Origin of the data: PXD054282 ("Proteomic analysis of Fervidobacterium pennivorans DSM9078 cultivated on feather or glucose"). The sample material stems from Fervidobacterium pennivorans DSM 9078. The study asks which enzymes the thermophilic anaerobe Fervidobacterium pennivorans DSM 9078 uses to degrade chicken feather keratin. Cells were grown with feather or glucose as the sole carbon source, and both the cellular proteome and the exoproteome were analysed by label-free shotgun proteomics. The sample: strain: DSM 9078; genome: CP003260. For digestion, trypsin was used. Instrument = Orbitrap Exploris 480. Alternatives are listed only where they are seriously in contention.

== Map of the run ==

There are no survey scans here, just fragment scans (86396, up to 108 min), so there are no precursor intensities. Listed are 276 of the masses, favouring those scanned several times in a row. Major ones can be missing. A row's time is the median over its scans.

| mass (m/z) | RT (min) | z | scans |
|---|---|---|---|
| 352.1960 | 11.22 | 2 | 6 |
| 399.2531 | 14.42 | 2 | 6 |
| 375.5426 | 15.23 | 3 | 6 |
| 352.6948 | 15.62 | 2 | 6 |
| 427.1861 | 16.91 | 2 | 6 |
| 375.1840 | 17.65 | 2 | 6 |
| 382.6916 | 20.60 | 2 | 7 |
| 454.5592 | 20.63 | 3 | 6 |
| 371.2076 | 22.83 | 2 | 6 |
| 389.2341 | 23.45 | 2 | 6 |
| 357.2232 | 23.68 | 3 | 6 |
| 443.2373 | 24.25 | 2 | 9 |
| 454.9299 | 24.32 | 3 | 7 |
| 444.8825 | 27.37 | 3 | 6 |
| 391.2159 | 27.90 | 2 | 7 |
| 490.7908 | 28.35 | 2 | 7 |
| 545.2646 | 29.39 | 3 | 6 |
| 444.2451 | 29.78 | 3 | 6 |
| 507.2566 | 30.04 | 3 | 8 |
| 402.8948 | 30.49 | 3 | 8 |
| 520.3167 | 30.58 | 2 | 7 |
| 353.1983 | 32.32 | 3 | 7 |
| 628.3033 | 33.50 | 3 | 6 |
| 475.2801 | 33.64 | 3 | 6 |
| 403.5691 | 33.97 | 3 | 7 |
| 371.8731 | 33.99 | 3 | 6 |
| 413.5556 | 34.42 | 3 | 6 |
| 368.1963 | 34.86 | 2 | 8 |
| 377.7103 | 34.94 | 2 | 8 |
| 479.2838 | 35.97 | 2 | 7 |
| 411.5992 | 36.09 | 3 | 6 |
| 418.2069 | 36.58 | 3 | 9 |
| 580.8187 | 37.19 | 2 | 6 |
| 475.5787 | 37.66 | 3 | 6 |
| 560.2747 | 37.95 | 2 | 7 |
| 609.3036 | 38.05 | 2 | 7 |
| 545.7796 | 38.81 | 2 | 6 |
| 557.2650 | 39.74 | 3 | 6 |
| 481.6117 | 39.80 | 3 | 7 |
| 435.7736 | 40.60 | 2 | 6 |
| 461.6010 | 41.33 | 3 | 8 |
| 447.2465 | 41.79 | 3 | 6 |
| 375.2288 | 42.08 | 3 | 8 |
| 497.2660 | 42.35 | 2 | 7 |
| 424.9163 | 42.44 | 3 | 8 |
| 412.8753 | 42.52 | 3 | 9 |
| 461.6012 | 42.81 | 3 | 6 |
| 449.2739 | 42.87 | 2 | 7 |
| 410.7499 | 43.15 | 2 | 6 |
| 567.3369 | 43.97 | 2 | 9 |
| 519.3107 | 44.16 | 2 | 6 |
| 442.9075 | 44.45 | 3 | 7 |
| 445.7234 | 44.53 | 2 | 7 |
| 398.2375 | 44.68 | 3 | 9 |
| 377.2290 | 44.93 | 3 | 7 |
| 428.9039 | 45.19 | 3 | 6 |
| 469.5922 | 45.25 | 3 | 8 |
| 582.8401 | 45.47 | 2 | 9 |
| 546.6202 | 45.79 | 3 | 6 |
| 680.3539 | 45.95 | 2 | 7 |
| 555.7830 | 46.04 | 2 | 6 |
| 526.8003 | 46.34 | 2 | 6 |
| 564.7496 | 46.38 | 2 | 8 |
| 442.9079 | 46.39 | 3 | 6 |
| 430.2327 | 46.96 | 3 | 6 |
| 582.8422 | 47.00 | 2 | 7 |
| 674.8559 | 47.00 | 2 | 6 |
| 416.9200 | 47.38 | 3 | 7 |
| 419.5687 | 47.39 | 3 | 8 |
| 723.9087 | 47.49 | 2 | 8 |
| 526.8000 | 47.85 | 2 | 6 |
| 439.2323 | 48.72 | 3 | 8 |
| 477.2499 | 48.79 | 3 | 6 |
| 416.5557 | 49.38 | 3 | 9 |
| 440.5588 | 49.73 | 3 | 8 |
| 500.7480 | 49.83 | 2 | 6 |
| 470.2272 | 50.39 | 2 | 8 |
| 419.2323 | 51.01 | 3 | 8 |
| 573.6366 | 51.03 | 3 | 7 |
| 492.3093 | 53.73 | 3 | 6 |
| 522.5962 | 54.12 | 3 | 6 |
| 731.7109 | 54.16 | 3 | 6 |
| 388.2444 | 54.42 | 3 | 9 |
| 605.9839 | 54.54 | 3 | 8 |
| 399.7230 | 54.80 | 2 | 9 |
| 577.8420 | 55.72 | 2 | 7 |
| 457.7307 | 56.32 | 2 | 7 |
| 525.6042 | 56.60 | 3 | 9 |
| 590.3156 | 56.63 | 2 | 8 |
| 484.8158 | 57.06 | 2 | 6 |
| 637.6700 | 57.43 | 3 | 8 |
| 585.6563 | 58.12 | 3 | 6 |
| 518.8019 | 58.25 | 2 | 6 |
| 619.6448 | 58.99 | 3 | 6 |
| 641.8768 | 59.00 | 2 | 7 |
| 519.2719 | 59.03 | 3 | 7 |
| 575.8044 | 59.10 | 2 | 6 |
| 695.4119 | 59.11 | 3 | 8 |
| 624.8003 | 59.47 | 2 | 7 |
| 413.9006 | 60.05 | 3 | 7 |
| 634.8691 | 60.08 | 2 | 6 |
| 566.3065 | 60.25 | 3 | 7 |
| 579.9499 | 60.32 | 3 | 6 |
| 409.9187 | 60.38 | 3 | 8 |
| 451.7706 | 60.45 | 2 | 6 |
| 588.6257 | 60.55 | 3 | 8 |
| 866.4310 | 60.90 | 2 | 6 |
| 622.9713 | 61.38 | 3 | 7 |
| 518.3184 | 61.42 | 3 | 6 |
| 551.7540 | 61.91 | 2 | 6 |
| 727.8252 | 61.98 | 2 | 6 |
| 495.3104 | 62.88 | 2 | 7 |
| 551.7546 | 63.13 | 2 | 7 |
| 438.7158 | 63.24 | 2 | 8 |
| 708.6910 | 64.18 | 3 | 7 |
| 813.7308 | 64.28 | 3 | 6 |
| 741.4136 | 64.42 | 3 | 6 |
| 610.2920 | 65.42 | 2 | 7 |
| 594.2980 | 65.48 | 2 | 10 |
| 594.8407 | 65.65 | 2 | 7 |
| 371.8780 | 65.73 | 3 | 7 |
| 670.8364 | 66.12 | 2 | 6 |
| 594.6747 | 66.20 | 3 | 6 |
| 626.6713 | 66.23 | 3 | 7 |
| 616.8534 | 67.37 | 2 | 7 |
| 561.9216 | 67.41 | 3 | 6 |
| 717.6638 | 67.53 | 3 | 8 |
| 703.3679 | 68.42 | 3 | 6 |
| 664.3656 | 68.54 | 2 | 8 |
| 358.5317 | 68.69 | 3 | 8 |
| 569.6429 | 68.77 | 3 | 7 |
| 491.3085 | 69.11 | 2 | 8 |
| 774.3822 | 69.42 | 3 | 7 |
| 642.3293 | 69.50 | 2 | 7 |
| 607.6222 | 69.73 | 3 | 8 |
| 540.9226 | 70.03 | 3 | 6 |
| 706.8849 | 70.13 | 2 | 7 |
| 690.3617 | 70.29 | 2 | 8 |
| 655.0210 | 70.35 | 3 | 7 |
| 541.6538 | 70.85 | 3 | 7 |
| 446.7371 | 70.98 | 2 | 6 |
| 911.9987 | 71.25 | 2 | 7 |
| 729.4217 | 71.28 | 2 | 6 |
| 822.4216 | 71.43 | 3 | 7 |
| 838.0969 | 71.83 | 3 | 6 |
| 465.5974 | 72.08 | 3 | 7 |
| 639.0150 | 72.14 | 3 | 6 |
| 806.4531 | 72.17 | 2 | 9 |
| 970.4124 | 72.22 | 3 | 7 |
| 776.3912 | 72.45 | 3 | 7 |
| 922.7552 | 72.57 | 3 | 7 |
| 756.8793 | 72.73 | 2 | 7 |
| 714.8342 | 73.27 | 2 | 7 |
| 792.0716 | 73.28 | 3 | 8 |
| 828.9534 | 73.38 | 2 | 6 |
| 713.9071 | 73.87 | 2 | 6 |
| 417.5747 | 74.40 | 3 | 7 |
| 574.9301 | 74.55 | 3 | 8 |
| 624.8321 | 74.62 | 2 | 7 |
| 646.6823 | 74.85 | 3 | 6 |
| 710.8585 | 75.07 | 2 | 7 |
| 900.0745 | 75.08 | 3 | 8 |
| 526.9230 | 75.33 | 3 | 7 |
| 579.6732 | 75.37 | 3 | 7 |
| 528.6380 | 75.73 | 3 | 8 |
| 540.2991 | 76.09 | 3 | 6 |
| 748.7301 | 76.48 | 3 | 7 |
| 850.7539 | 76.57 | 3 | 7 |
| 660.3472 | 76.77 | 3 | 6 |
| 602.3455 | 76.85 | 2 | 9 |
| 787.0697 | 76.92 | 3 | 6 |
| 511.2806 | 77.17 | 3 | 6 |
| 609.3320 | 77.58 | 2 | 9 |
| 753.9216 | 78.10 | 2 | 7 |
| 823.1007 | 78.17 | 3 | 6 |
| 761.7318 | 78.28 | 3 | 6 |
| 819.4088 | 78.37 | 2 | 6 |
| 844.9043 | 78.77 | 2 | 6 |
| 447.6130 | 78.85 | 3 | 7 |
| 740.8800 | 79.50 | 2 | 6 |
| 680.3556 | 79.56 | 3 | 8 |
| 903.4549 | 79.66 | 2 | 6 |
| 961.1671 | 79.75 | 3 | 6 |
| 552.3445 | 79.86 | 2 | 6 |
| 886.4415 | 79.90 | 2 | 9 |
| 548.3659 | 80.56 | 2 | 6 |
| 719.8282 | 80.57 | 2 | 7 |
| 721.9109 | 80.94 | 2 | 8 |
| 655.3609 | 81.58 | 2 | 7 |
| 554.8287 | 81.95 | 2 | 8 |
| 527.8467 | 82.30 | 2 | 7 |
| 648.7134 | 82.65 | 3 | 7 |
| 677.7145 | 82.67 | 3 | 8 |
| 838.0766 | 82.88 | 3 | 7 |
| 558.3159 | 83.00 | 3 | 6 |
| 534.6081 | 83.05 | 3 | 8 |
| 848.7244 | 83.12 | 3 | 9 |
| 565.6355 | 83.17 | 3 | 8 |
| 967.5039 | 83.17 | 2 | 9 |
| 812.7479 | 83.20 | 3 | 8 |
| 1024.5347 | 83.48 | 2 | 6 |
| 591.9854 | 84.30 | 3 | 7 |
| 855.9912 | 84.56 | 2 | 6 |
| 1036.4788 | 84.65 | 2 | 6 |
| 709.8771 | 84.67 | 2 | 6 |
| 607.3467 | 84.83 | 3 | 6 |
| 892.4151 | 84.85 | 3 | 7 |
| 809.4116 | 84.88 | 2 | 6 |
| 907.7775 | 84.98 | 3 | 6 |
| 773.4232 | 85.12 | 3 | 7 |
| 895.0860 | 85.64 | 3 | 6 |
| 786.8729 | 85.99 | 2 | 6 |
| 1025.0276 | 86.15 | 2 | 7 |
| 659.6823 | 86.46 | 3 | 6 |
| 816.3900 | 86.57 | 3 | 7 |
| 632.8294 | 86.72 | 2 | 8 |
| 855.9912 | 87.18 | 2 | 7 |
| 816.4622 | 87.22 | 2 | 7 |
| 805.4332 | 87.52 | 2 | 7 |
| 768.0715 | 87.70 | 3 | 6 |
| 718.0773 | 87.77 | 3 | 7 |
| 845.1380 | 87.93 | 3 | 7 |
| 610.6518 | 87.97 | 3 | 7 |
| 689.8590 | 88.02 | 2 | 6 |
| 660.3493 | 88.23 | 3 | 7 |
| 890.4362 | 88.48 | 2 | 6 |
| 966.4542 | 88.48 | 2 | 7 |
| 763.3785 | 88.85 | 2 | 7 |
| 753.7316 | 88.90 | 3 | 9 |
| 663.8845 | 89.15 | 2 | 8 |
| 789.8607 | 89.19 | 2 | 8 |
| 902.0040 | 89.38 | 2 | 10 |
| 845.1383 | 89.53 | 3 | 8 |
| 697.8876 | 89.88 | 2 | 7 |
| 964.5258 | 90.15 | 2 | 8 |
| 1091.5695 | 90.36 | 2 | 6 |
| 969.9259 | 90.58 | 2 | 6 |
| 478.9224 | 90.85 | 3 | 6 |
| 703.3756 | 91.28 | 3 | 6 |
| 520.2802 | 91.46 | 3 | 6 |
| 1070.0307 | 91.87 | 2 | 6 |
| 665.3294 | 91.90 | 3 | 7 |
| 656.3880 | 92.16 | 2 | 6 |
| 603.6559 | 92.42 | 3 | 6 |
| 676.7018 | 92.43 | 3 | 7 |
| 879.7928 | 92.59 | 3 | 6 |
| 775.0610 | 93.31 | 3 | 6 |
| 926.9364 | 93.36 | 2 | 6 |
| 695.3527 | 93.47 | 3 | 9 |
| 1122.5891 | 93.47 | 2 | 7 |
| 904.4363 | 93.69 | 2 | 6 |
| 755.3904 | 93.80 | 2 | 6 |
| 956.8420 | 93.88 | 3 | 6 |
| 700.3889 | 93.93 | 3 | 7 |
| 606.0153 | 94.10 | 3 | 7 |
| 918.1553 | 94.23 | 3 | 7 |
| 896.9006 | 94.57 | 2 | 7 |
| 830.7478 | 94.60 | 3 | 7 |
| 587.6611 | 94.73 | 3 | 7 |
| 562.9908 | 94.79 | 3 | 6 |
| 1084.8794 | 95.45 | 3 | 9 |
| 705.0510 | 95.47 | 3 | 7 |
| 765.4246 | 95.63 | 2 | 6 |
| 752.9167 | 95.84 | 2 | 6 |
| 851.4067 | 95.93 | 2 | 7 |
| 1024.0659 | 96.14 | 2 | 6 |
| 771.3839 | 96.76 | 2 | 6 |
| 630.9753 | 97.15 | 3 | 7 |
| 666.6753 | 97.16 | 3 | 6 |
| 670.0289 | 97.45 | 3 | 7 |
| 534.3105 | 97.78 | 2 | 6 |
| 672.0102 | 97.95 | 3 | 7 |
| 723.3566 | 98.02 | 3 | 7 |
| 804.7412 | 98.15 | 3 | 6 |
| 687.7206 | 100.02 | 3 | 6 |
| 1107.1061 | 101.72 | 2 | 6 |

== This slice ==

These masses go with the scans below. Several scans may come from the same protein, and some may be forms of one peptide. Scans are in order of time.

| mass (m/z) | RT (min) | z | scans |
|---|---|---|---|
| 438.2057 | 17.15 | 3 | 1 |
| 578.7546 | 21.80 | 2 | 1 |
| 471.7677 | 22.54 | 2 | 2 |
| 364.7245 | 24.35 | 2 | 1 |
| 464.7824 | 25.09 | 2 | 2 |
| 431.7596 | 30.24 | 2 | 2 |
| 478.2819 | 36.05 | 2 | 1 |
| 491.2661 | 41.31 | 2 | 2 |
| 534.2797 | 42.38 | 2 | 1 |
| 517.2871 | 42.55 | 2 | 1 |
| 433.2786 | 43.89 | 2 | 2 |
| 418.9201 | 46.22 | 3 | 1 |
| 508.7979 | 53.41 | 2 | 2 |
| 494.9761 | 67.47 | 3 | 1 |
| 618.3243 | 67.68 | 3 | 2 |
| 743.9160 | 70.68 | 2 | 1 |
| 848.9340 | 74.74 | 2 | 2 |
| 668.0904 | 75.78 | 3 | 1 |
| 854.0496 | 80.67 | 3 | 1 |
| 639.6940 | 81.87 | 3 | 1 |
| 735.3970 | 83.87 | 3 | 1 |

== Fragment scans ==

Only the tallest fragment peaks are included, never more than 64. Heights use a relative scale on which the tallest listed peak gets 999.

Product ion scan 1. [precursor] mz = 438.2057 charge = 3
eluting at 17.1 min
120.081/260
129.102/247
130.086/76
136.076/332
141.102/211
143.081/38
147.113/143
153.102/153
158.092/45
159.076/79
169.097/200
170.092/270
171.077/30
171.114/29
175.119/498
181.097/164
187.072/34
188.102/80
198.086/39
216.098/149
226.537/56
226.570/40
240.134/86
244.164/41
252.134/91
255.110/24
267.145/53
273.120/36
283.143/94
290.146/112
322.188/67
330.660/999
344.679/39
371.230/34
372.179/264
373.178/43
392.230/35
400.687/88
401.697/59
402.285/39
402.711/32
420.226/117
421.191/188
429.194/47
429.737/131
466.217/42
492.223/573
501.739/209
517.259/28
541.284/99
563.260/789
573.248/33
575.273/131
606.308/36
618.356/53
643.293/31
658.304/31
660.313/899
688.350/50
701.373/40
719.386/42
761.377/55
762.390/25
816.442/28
Fragment assignments:
175.119 y1
688.350 y6
344.679 y6++
401.697 y7++
466.217 y8++
501.739 y9++
575.273 y10++
158.092 y1-NH3
283.143 a2
120.081 imm F
136.076 imm Y
Ranking:
1) YFAENGENGRR	90%

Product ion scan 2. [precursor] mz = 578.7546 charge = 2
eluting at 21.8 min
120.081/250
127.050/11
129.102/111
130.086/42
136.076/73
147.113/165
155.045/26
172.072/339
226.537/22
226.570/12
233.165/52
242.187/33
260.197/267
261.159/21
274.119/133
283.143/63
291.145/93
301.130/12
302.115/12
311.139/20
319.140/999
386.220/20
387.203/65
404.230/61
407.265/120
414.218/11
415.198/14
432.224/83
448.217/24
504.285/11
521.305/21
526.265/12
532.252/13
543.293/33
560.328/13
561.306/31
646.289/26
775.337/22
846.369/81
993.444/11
Fragment assignments:
532.252 y5
646.289 y6
775.337 y7
846.369 y8
993.444 y9
311.139 b2
283.143 a2
120.081 imm F
136.076 imm Y
Ranking:
1) YFAENGENGR	99%

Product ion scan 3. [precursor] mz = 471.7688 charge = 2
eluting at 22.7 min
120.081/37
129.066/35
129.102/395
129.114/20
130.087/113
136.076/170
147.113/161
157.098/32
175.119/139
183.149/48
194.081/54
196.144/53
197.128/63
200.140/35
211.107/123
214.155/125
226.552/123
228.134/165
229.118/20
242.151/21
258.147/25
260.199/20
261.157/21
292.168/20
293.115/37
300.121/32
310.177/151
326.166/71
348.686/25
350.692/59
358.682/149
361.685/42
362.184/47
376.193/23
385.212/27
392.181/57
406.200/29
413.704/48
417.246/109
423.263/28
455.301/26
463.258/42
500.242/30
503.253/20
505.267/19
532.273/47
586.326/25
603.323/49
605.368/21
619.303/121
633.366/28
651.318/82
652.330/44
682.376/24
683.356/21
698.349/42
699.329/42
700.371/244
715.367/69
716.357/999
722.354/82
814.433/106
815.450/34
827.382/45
Fragment assignments:
147.113 y1
310.177 y2
423.263 y3
586.326 y4
715.367 y5
814.433 y6
633.366 b5
129.102 y1-H2O
130.087 y1-NH3
292.168 y2-H2O
698.349 y5-NH3
503.253 b4-NH3
605.368 a5
463.258 prec-NH3++
136.076 imm Y
Ranking:
1) KVEYIYK	99%

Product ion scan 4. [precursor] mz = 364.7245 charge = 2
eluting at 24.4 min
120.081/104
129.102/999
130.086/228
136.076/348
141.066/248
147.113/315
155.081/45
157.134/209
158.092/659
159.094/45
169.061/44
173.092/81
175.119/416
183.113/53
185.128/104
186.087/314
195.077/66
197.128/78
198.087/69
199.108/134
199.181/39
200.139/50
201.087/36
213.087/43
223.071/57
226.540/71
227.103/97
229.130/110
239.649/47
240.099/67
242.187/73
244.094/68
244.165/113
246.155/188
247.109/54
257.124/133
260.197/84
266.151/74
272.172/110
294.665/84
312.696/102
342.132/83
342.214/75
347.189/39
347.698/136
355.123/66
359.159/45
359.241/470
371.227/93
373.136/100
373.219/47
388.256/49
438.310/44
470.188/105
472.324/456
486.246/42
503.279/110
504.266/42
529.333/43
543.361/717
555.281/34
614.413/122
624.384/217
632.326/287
Fragment assignments:
175.119 y1
246.155 y2
359.241 y3
472.324 y4
543.361 y5
186.087 b2
257.124 b3
342.214 y3-NH3
169.061 b2-NH3
240.099 b3-NH3
158.092 a2
229.130 a3
159.094 a2 M+1
Ranking:
1) NAAILAR	98%

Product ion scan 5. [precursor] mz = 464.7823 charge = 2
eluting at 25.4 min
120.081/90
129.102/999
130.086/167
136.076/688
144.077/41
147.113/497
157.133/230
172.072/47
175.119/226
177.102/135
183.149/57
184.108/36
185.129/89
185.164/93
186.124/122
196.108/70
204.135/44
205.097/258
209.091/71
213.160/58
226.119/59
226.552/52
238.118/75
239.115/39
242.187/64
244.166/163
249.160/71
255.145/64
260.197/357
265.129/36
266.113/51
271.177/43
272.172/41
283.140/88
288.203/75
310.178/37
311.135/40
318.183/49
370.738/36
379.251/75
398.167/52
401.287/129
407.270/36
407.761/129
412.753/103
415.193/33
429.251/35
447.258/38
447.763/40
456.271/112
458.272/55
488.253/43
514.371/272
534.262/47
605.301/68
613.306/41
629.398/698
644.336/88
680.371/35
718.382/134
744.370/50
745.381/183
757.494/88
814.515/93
Fragment assignments:
175.119 y1
288.203 y2
401.287 y3
514.371 y4
629.398 y5
757.494 y6
379.251 y6++
814.515 y7
407.761 y7++
172.072 b2
415.193 b4
271.177 y2-NH3
370.738 y6-NH3++
283.140 b3-NH3
398.167 b4-NH3
144.077 a2
272.172 a3
456.271 prec-NH3++
Ranking:
1) NGKDLILR	99%

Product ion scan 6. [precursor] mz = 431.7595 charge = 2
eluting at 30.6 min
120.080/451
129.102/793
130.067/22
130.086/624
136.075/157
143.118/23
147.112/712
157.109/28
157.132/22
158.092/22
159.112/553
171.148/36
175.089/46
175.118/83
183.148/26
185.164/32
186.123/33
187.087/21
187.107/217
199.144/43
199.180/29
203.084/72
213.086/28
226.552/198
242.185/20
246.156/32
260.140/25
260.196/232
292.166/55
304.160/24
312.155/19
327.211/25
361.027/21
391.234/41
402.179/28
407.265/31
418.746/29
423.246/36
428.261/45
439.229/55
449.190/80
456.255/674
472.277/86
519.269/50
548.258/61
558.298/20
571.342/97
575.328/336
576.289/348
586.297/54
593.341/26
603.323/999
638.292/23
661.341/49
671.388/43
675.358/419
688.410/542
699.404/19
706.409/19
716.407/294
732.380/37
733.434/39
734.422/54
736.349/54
Fragment assignments:
147.112 y1
260.196 y2
407.265 y3
706.409 y6
327.211 b3
456.255 b4
603.323 b5
716.407 b6
129.102 y1-H2O
130.086 y1-NH3
242.185 y2-H2O
260.140 y4-NH3++
439.229 b4-NH3
586.297 b5-NH3
428.261 a4
575.328 a5
688.410 a6
423.246 prec-NH3++
120.080 imm F
Ranking:
1) RLGEFIK	98%
Likely also present: MALVGC[Carbamidomethyl]GR, 2+, precursor 432.21. Ions: y1 175.118, b2 203.084, y4 449.190, y5 548.258, y6 661.341, y7 732.380

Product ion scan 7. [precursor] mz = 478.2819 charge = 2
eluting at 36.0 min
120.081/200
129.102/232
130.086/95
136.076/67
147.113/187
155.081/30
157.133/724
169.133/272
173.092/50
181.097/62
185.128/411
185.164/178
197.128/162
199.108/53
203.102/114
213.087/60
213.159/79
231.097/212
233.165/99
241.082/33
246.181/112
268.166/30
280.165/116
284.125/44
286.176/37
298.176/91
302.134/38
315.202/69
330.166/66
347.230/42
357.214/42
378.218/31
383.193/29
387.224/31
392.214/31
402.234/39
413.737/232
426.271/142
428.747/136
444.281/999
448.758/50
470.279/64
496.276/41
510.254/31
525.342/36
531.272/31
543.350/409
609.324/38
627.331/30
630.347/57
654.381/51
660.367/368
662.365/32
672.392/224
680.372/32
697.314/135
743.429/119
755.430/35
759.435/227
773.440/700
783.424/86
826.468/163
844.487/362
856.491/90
Fragment assignments:
660.367 y6
759.435 y7
856.491 y8
428.747 y8++
197.128 b2
169.133 a2
Ranking:
1) VPVGTIVRD	40%

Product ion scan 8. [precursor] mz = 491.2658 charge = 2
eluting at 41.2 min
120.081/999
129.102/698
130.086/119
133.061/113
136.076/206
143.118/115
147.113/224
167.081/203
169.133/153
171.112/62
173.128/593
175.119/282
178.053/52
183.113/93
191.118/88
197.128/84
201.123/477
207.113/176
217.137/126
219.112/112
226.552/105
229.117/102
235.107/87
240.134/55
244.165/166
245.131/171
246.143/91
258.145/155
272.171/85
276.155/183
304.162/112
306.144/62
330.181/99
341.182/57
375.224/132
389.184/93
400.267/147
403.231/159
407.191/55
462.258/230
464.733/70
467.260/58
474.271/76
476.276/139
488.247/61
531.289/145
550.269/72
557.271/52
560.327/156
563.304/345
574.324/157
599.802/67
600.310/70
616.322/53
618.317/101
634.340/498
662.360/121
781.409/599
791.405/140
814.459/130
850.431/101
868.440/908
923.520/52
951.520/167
Fragment assignments:
147.113 y1
276.155 y2
375.224 y3
462.258 y4
563.304 y5
634.340 y6
781.409 y7
868.440 y8
201.123 b2
129.102 y1-H2O
130.086 y1-NH3
258.145 y2-H2O
850.431 y8-H2O
183.113 b2-H2O
330.181 b3-H2O
173.128 a2
191.118 internal FA-CO
207.113 internal SF-CO
219.112 internal FA
229.117 internal VE
235.107 internal SF
306.144 internal SFA
407.191 internal SFAT
120.081 imm F
Ranking:
1) ISFATSVEK	99%

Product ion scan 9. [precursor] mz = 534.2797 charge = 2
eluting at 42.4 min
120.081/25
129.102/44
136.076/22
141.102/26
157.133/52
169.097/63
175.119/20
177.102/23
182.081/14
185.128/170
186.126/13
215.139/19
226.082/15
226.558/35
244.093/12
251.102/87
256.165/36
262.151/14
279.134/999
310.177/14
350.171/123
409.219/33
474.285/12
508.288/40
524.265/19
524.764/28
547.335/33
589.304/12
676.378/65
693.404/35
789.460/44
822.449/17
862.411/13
Fragment assignments:
547.335 y4
676.378 y5
789.460 y6
129.102 y1-H2O
251.102 a2
120.081 imm F
136.076 imm Y
Ranking:
1) DYIEFRPK	90%

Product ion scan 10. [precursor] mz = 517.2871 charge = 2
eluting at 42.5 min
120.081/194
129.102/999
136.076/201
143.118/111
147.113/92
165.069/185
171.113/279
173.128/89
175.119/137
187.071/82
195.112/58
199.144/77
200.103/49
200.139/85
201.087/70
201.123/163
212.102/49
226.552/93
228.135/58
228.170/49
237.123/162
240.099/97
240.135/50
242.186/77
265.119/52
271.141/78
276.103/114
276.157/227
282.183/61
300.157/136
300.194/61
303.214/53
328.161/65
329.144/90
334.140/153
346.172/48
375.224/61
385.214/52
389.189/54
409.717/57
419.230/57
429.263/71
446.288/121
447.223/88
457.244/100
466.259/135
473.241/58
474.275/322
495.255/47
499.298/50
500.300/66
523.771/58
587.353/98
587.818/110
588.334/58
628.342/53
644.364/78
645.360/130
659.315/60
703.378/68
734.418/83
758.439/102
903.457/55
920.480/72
Fragment assignments:
346.172 y3
474.275 y4
587.353 y5
734.418 y6
920.480 y8
171.113 b2
300.157 b3
447.223 b4
200.103 y2-H2O
201.087 y2-NH3
328.161 y3-H2O
329.144 y3-NH3
457.244 y4-NH3
903.457 y8-NH3
143.118 a2
419.230 a4
334.140 internal GEF
120.081 imm F
Ranking:
1) LGEFIKQQA	99%

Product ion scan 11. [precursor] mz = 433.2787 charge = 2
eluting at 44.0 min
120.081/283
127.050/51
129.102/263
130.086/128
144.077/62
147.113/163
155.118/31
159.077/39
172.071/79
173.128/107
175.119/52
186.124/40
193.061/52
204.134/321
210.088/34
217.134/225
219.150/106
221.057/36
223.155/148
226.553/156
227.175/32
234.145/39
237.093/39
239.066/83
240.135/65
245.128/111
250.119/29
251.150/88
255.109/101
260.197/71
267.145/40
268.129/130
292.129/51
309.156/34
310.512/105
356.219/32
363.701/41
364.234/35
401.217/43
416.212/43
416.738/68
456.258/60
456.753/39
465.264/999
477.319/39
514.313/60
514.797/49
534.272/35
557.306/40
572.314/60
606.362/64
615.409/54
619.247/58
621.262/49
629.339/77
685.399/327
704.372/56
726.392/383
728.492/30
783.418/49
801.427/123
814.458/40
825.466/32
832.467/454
Fragment assignments:
147.113 y1
260.197 y2
615.409 y5
728.492 y6
251.150 b2
364.234 b3
477.319 b4
606.362 b5
129.102 y1-H2O
130.086 y1-NH3
223.155 a2
Ranking:
1) HILLELK	90%
Likely also present: NGTVPFLRPDGK, 3+, precursor 434.24. Ions: b2 172.071, y2 204.134, y4 416.212, y5 572.314, y6 685.399, y7 832.467

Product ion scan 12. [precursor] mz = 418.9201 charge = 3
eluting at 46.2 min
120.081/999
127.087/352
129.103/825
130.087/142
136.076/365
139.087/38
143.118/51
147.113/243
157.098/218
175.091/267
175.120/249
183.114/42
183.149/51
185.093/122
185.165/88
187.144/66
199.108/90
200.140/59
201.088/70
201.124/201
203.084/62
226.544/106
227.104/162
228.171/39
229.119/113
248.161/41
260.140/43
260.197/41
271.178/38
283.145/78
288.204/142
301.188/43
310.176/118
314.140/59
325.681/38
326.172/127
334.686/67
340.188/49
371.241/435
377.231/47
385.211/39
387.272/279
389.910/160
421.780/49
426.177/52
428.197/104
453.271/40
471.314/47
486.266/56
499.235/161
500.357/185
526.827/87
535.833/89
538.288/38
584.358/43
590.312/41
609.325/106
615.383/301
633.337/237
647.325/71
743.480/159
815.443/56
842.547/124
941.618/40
Fragment assignments:
175.120 y1
288.204 y2
387.272 y3
500.357 y4
615.383 y5
743.480 y6
842.547 y7
421.780 y7++
941.618 y8
471.314 y8++
535.833 y9++
584.358 y10++
389.910 y10+++
185.093 b2
314.140 b3
271.178 y2-NH3
526.827 y9-H2O++
157.098 a2
326.172 internal PEV
Ranking:
1) SPEVVKDIVIR	99%

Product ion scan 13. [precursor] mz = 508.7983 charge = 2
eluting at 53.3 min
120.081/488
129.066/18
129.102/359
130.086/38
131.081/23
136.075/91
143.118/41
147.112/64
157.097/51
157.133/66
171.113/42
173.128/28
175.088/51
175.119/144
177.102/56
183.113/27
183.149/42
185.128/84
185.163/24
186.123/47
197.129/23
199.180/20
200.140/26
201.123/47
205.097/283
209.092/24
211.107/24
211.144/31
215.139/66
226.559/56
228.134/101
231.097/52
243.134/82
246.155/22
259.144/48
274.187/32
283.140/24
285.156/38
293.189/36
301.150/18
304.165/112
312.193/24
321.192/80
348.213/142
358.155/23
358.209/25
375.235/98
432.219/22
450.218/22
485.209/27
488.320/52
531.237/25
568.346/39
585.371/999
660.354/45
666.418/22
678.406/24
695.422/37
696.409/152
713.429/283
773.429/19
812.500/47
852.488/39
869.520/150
Fragment assignments:
175.119 y1
274.187 y2
375.235 y3
488.320 y4
585.371 y5
293.189 y5++
713.429 y6
812.500 y7
869.520 y8
205.097 b2
304.165 b3
432.219 b4
358.209 y3-NH3
568.346 y5-NH3
695.422 y6-H2O
696.409 y6-NH3
348.213 y6-H2O++
852.488 y8-NH3
177.102 a2
129.102 internal GV-CO
157.097 internal GV
173.128 internal TV-CO
183.113 internal TV-H2O
183.149 internal PI-CO
197.129 internal IT-H2O
200.140 internal VQ-CO
201.123 internal TV
211.144 internal PI
215.139 internal IT
228.134 internal VQ
285.156 internal GVQ
312.193 internal PIT
120.081 imm F
Ranking:
1) FGVQPITVR	99%

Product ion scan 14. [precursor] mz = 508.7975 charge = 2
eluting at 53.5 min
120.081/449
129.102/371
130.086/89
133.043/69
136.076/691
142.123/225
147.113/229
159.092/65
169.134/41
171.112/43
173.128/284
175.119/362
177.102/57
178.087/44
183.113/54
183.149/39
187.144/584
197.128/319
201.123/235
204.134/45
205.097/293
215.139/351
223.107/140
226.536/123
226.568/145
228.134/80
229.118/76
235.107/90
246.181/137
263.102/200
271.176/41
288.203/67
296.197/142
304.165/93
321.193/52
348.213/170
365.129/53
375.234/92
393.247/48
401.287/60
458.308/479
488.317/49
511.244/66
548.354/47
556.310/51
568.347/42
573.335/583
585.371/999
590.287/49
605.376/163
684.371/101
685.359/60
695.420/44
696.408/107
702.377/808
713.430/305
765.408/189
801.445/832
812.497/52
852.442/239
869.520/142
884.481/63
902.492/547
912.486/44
Same precursor as scan 13 and at about the same time. Recurring here: that scan's b3, y1, y3, y4, y5, y6, y7 and y8.
Fragment assignments:
175.119 y1
375.234 y3
488.317 y4
585.371 y5
713.430 y6
812.497 y7
869.520 y8
205.097 b2
304.165 b3
568.347 y5-NH3
695.420 y6-H2O
696.408 y6-NH3
348.213 y6-H2O++
177.102 a2
120.081 imm F
Ranking:
1) FGVQPITVR	99%
Likely also present: ITVEDGILR, 2+, precursor 508.29. Ions: b2 215.139, y2 288.203, y3 401.287, y4 458.308, y5 573.335, y6 702.377, y7 801.445, y8 902.492

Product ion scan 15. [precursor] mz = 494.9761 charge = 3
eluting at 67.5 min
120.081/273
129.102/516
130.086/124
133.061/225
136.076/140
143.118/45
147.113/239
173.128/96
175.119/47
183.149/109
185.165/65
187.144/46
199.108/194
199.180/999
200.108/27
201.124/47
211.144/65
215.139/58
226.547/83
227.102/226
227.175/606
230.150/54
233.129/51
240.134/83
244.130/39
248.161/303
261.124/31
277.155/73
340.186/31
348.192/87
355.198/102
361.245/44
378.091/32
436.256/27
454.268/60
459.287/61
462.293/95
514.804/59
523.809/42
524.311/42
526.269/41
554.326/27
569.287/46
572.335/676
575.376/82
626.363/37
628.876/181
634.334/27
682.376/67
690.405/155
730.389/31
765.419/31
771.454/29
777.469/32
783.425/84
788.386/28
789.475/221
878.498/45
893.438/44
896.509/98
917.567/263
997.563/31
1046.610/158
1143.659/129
Fragment assignments:
147.113 y1
248.161 y2
361.245 y3
462.293 y4
575.376 y5
690.405 y6
789.475 y7
917.567 y8
459.287 y8++
1046.610 y9
523.809 y9++
1143.659 y10
572.335 y10++
628.876 y11++
227.175 b2
129.102 y1-H2O
130.086 y1-NH3
230.150 y2-H2O
771.454 y7-H2O
514.804 y9-H2O++
199.180 a2
183.149 internal LP-CO
187.144 internal IT-CO
199.108 internal PE-CO
211.144 internal LP
215.139 internal IT
227.102 internal PE
340.186 internal LPE
355.198 internal PEK
454.268 internal PEKV
682.376 internal PEKVDI
524.311 y9++ M+1
Ranking:
1) ILLPEKVDITITK	99%

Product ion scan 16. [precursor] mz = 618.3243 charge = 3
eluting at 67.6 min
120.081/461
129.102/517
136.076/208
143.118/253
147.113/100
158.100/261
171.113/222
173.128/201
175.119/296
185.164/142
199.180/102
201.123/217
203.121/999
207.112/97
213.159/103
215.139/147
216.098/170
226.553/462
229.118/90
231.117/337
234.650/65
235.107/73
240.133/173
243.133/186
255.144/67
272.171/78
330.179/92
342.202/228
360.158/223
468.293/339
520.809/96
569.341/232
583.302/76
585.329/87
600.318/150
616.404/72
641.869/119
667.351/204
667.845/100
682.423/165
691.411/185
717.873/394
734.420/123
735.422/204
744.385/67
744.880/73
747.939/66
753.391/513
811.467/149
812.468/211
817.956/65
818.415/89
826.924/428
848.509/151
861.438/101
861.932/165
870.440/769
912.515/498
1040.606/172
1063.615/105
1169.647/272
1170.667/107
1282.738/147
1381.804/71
Fragment assignments:
175.119 y1
667.351 y11++
717.873 y12++
753.391 y13++
826.924 y14++
870.440 y15++
201.123 b2
667.845 b12++
744.385 y13-H2O++
744.880 y13-NH3++
818.415 y14-NH3++
861.438 y15-H2O++
861.932 y15-NH3++
330.179 b3-H2O
173.128 a2
120.081 imm F
Ranking:
1) ISFATSVEKIEEGMRR	90%

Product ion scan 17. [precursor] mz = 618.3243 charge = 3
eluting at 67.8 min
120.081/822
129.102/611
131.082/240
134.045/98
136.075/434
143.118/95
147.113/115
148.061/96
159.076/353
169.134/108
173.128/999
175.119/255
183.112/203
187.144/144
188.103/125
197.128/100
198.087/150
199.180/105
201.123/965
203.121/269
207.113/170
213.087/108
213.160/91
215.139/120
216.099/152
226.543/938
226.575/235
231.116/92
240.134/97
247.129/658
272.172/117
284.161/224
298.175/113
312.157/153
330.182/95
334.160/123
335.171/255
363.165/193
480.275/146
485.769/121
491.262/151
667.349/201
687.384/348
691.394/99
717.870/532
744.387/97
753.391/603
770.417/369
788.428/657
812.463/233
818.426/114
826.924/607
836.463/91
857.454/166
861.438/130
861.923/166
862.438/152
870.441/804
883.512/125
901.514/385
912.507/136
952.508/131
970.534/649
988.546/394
Same precursor as scan 16 and at about the same time. Shared peaks include that scan's b2, y1, y11++, y12++, y13++, y14++ and y15++.
Fragment assignments:
175.119 y1
667.349 y11++
717.870 y12++
753.391 y13++
826.924 y14++
870.441 y15++
201.123 b2
744.387 y13-H2O++
861.438 y15-H2O++
861.923 y15-NH3++
183.112 b2-H2O
330.182 b3-H2O
173.128 a2
120.081 imm F
Ranking:
1) ISFATSVEKIEEGMRR	90%

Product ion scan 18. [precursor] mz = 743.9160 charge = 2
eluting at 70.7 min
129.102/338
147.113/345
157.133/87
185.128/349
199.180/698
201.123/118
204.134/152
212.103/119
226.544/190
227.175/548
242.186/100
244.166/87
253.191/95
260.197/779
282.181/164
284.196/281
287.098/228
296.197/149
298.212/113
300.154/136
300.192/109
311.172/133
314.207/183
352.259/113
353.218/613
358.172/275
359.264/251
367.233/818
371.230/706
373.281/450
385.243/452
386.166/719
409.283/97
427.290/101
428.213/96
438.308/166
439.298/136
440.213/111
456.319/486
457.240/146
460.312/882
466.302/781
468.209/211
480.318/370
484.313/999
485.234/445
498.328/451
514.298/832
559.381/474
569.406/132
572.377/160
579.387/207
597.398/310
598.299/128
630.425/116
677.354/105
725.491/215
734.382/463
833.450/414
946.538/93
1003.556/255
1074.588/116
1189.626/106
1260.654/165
Fragment assignments:
147.113 y1
204.134 y2
514.298 y5
677.354 y6
734.382 y7
833.450 y8
946.538 y9
1003.556 y10
1074.588 y11
1189.626 y12
1260.654 y13
227.175 b2
298.212 b3
129.102 y1-H2O
199.180 a2
300.154 internal LAD
311.172 internal PNV
Ranking:
1) LLADAGLVGYPNVGK	99%

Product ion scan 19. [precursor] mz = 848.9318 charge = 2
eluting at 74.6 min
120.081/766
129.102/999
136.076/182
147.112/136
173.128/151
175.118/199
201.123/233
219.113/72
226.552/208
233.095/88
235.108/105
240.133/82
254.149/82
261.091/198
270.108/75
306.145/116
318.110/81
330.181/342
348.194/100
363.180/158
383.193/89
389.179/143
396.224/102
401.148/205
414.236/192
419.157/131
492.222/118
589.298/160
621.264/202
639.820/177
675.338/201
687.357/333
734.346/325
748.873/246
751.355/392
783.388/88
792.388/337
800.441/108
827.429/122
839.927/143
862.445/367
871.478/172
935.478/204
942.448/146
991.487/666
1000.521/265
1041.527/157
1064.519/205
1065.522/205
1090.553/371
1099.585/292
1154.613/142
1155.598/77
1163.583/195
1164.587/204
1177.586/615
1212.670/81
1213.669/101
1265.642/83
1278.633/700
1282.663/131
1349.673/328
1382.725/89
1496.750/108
Against scan 16, this peptide measures about 156.10 Da lighter. Recurring here: scan 16's b2 and y1. Shifted by that mass, divided by the ion's charge: that scan's y11++ to 589.298 (y10++ here), y12++ to 639.820 (y11++ here), y13++ to 675.338 (y12++ here), y14++ to 748.873 (y13++ here), y15++ to 792.388 (y14++ here).
Fragment assignments:
175.118 y1
363.180 y3
492.222 y4
621.264 y5
734.346 y6
862.445 y7
991.487 y8
1090.553 y9
1177.586 y10
589.298 y10++
1278.633 y11
639.820 y11++
1349.673 y12
675.338 y12++
1496.750 y13
748.873 y13++
792.388 y14++
201.123 b2
348.194 b3
783.388 y14-H2O++
330.181 b3-H2O
687.357 b13-H2O++
173.128 a2
839.927 prec-H2O++
219.113 internal FA
235.108 internal SF
306.145 internal SFA
120.081 imm F
Ranking:
1) ISFATSVEKIEEGMR	99%
Likely also present: MEGTIVEALPNAM[Oxidation]FR, 2+, precursor 847.91. Ions: b2 261.091, b3 318.110, b4 419.157, y6 751.355, y8 935.478, b10 1041.527, y9 1064.519, y10 1163.583

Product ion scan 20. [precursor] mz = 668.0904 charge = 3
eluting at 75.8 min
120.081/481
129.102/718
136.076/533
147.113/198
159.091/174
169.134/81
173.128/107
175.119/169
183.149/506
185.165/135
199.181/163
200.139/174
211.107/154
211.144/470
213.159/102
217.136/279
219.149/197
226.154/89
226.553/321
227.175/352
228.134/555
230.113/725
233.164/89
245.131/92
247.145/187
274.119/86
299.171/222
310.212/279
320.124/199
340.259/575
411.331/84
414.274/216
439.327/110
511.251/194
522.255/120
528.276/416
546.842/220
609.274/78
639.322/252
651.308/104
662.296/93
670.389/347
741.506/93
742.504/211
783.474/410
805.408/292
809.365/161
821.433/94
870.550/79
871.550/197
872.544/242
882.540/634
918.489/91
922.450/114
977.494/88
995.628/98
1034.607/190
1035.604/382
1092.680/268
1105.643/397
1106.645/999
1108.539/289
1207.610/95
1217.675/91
Fragment assignments: no ion series assigned
Ranking: not identified

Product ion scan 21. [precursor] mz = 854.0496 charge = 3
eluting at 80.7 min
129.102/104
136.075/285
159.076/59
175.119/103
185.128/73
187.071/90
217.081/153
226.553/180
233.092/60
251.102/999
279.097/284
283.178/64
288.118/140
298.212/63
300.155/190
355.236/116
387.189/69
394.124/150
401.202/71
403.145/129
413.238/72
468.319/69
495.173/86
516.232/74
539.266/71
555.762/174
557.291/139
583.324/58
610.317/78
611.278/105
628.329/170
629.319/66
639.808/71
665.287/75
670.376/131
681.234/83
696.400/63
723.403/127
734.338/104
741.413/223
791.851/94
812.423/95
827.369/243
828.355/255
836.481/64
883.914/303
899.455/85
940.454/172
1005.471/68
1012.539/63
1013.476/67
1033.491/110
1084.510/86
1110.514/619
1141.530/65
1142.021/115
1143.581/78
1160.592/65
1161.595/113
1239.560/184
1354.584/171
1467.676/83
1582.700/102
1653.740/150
Fragment assignments:
175.119 y1
665.287 y5
828.355 y6
1013.476 y8
1110.514 y9
555.762 y9++
1239.560 y10
1354.584 y11
1467.676 y12
734.338 y12++
1582.700 y13
791.851 y13++
1653.740 y14
827.369 y14++
883.914 y15++
940.454 y16++
1033.491 y18++
1141.530 y20++
279.097 b2
394.124 b3
495.173 b4
681.234 b6
611.278 y10-H2O++
251.102 a2
159.076 internal TG
185.128 internal IA
187.071 internal GE
217.081 internal DT
283.178 internal PGK
288.118 internal TGE
298.212 internal IIA
300.155 internal GEI
401.202 internal TGEI
403.145 internal DTGE
413.238 internal GEII
136.075 imm Y
Ranking:
1) DYDTGEIIADLDEPGKYC[Carbamidomethyl]C[Carbamidomethyl]VAR	99%

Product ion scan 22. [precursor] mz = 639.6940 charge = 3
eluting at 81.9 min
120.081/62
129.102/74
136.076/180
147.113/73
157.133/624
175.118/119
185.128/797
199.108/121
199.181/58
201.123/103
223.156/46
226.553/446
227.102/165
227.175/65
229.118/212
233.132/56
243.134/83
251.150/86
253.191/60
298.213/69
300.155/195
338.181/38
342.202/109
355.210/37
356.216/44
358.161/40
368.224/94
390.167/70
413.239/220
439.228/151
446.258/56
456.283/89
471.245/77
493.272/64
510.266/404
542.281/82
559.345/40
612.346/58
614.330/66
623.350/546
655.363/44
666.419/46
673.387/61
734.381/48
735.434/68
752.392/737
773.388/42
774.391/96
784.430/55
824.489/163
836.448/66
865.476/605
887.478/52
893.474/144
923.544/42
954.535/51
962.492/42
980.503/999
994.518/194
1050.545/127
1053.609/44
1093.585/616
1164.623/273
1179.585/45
Fragment assignments:
147.113 y1
446.258 y4
559.345 y5
673.387 y6
836.448 y7
893.474 y8
994.518 y9
1093.585 y10
1164.623 y11
456.283 b4
666.419 b6
824.489 b8
923.544 b9
129.102 y1-H2O
227.102 b2-NH3
735.434 b7-H2O
368.224 b7-H2O++
614.330 b12-NH3++
300.155 internal LDA
413.239 internal LDAL
136.076 imm Y
Ranking:
1) KDVLPISAVTGYNLDALK	99%

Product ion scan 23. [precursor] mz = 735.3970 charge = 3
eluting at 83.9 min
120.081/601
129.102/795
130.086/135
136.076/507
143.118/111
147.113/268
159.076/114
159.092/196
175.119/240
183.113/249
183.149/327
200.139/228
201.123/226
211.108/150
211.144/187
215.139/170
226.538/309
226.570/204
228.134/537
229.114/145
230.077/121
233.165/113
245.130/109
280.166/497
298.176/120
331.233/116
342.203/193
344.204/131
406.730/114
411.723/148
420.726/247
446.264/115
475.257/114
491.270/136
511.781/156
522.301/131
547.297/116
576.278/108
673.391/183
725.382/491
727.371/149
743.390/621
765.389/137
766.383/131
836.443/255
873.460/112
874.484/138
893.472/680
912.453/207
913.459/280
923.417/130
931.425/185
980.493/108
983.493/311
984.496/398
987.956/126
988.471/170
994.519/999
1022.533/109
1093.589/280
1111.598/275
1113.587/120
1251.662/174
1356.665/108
Relative to scan 22, the neutral mass is about 287.11 Da heavier. Shared peaks include that scan's y1, y4, y6, y7, y8, y9 and y10. Shifted by that mass: scan 22's b4 to 743.390 (b7 here), b8 to 1111.598 (b11 here).
Fragment assignments:
147.113 y1
331.233 y3
446.264 y4
673.391 y6
836.443 y7
893.472 y8
994.519 y9
1093.589 y10
547.297 y10++
1251.662 y12
743.390 b7
420.726 b8++
1111.598 b11
129.102 y1-H2O
130.086 y1-NH3
725.382 b7-H2O
411.723 b8-H2O++
511.781 b10-H2O++
280.166 internal PIS-H2O
298.176 internal PIS
136.076 imm Y
Ranking:
1) ETGKDVLPISAVTGYNLDALK	99%

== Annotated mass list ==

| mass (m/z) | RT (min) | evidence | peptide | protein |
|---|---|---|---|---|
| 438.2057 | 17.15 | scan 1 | YFAENGENGRR | obg |
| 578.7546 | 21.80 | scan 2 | YFAENGENGR | obg |
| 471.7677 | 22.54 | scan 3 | KVEYIYK | DUF4390 domain-containing protein (H9UF02) |
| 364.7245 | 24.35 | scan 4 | NAAILAR | DUF4390 domain-containing protein (H9UF02) |
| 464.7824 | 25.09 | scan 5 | NGKDLILR | obg |
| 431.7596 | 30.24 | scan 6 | RLGEFIK | Aspartate/tyrosine/aromatic aminotransferase (H9UCE5) |
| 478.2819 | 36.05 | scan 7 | VPVGTIVRD (only a guess) | obg, if the peptide is right |
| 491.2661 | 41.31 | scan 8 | ISFATSVEK | Aspartate/tyrosine/aromatic aminotransferase (H9UCE5) |
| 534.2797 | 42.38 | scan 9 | DYIEFRPK | DUF4390 domain-containing protein (H9UF02) |
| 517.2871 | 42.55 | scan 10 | LGEFIKQQA | Aspartate/tyrosine/aromatic aminotransferase (H9UCE5) |
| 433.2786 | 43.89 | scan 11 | HILLELK | obg |
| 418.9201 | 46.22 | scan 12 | SPEVVKDIVIR | DUF4390 domain-containing protein (H9UF02) |
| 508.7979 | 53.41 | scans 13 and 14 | FGVQPITVR | DUF4390 domain-containing protein (H9UF02) |
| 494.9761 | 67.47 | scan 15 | ILLPEKVDITITK | obg |
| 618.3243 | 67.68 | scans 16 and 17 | ISFATSVEKIEEGMRR | Aspartate/tyrosine/aromatic aminotransferase (H9UCE5) |
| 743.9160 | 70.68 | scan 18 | LLADAGLVGYPNVGK | obg |
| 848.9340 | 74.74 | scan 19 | ISFATSVEKIEEGMR | Aspartate/tyrosine/aromatic aminotransferase (H9UCE5) |
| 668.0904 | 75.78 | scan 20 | unlabelled | - |
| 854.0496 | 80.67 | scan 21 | DYDTGEIIADLDEPGKYC[Carbamidomethyl]C[Carbamidomethyl]VAR | obg |
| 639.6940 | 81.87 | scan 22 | KDVLPISAVTGYNLDALK | obg |
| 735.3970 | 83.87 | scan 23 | ETGKDVLPISAVTGYNLDALK | obg |

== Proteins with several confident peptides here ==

- Scans 1, 2, 5, 11, 15, 18, 21, 22 and 23: 9 peptides of GTPase Obg (obg, H9U9X2). These scans cover residues 68-78, 85-92, 101-122, 154-175, 307-327 and 360-372 of its 438 residues. Scan 7 may belong here too.
- Scans 3, 4, 9, 12, 13 and 14: 5 peptides of DUF4390 domain-containing protein (Ferpe_2048, H9UF02). These scans cover residues 97-107, 114-120 and 158-181 of its 213 residues.
- Scans 6, 8, 10, 16, 17 and 19: 5 peptides of Aspartate/tyrosine/aromatic aminotransferase (Ferpe_1083, H9UCE5). These scans cover residues 352-376 of its 376 residues.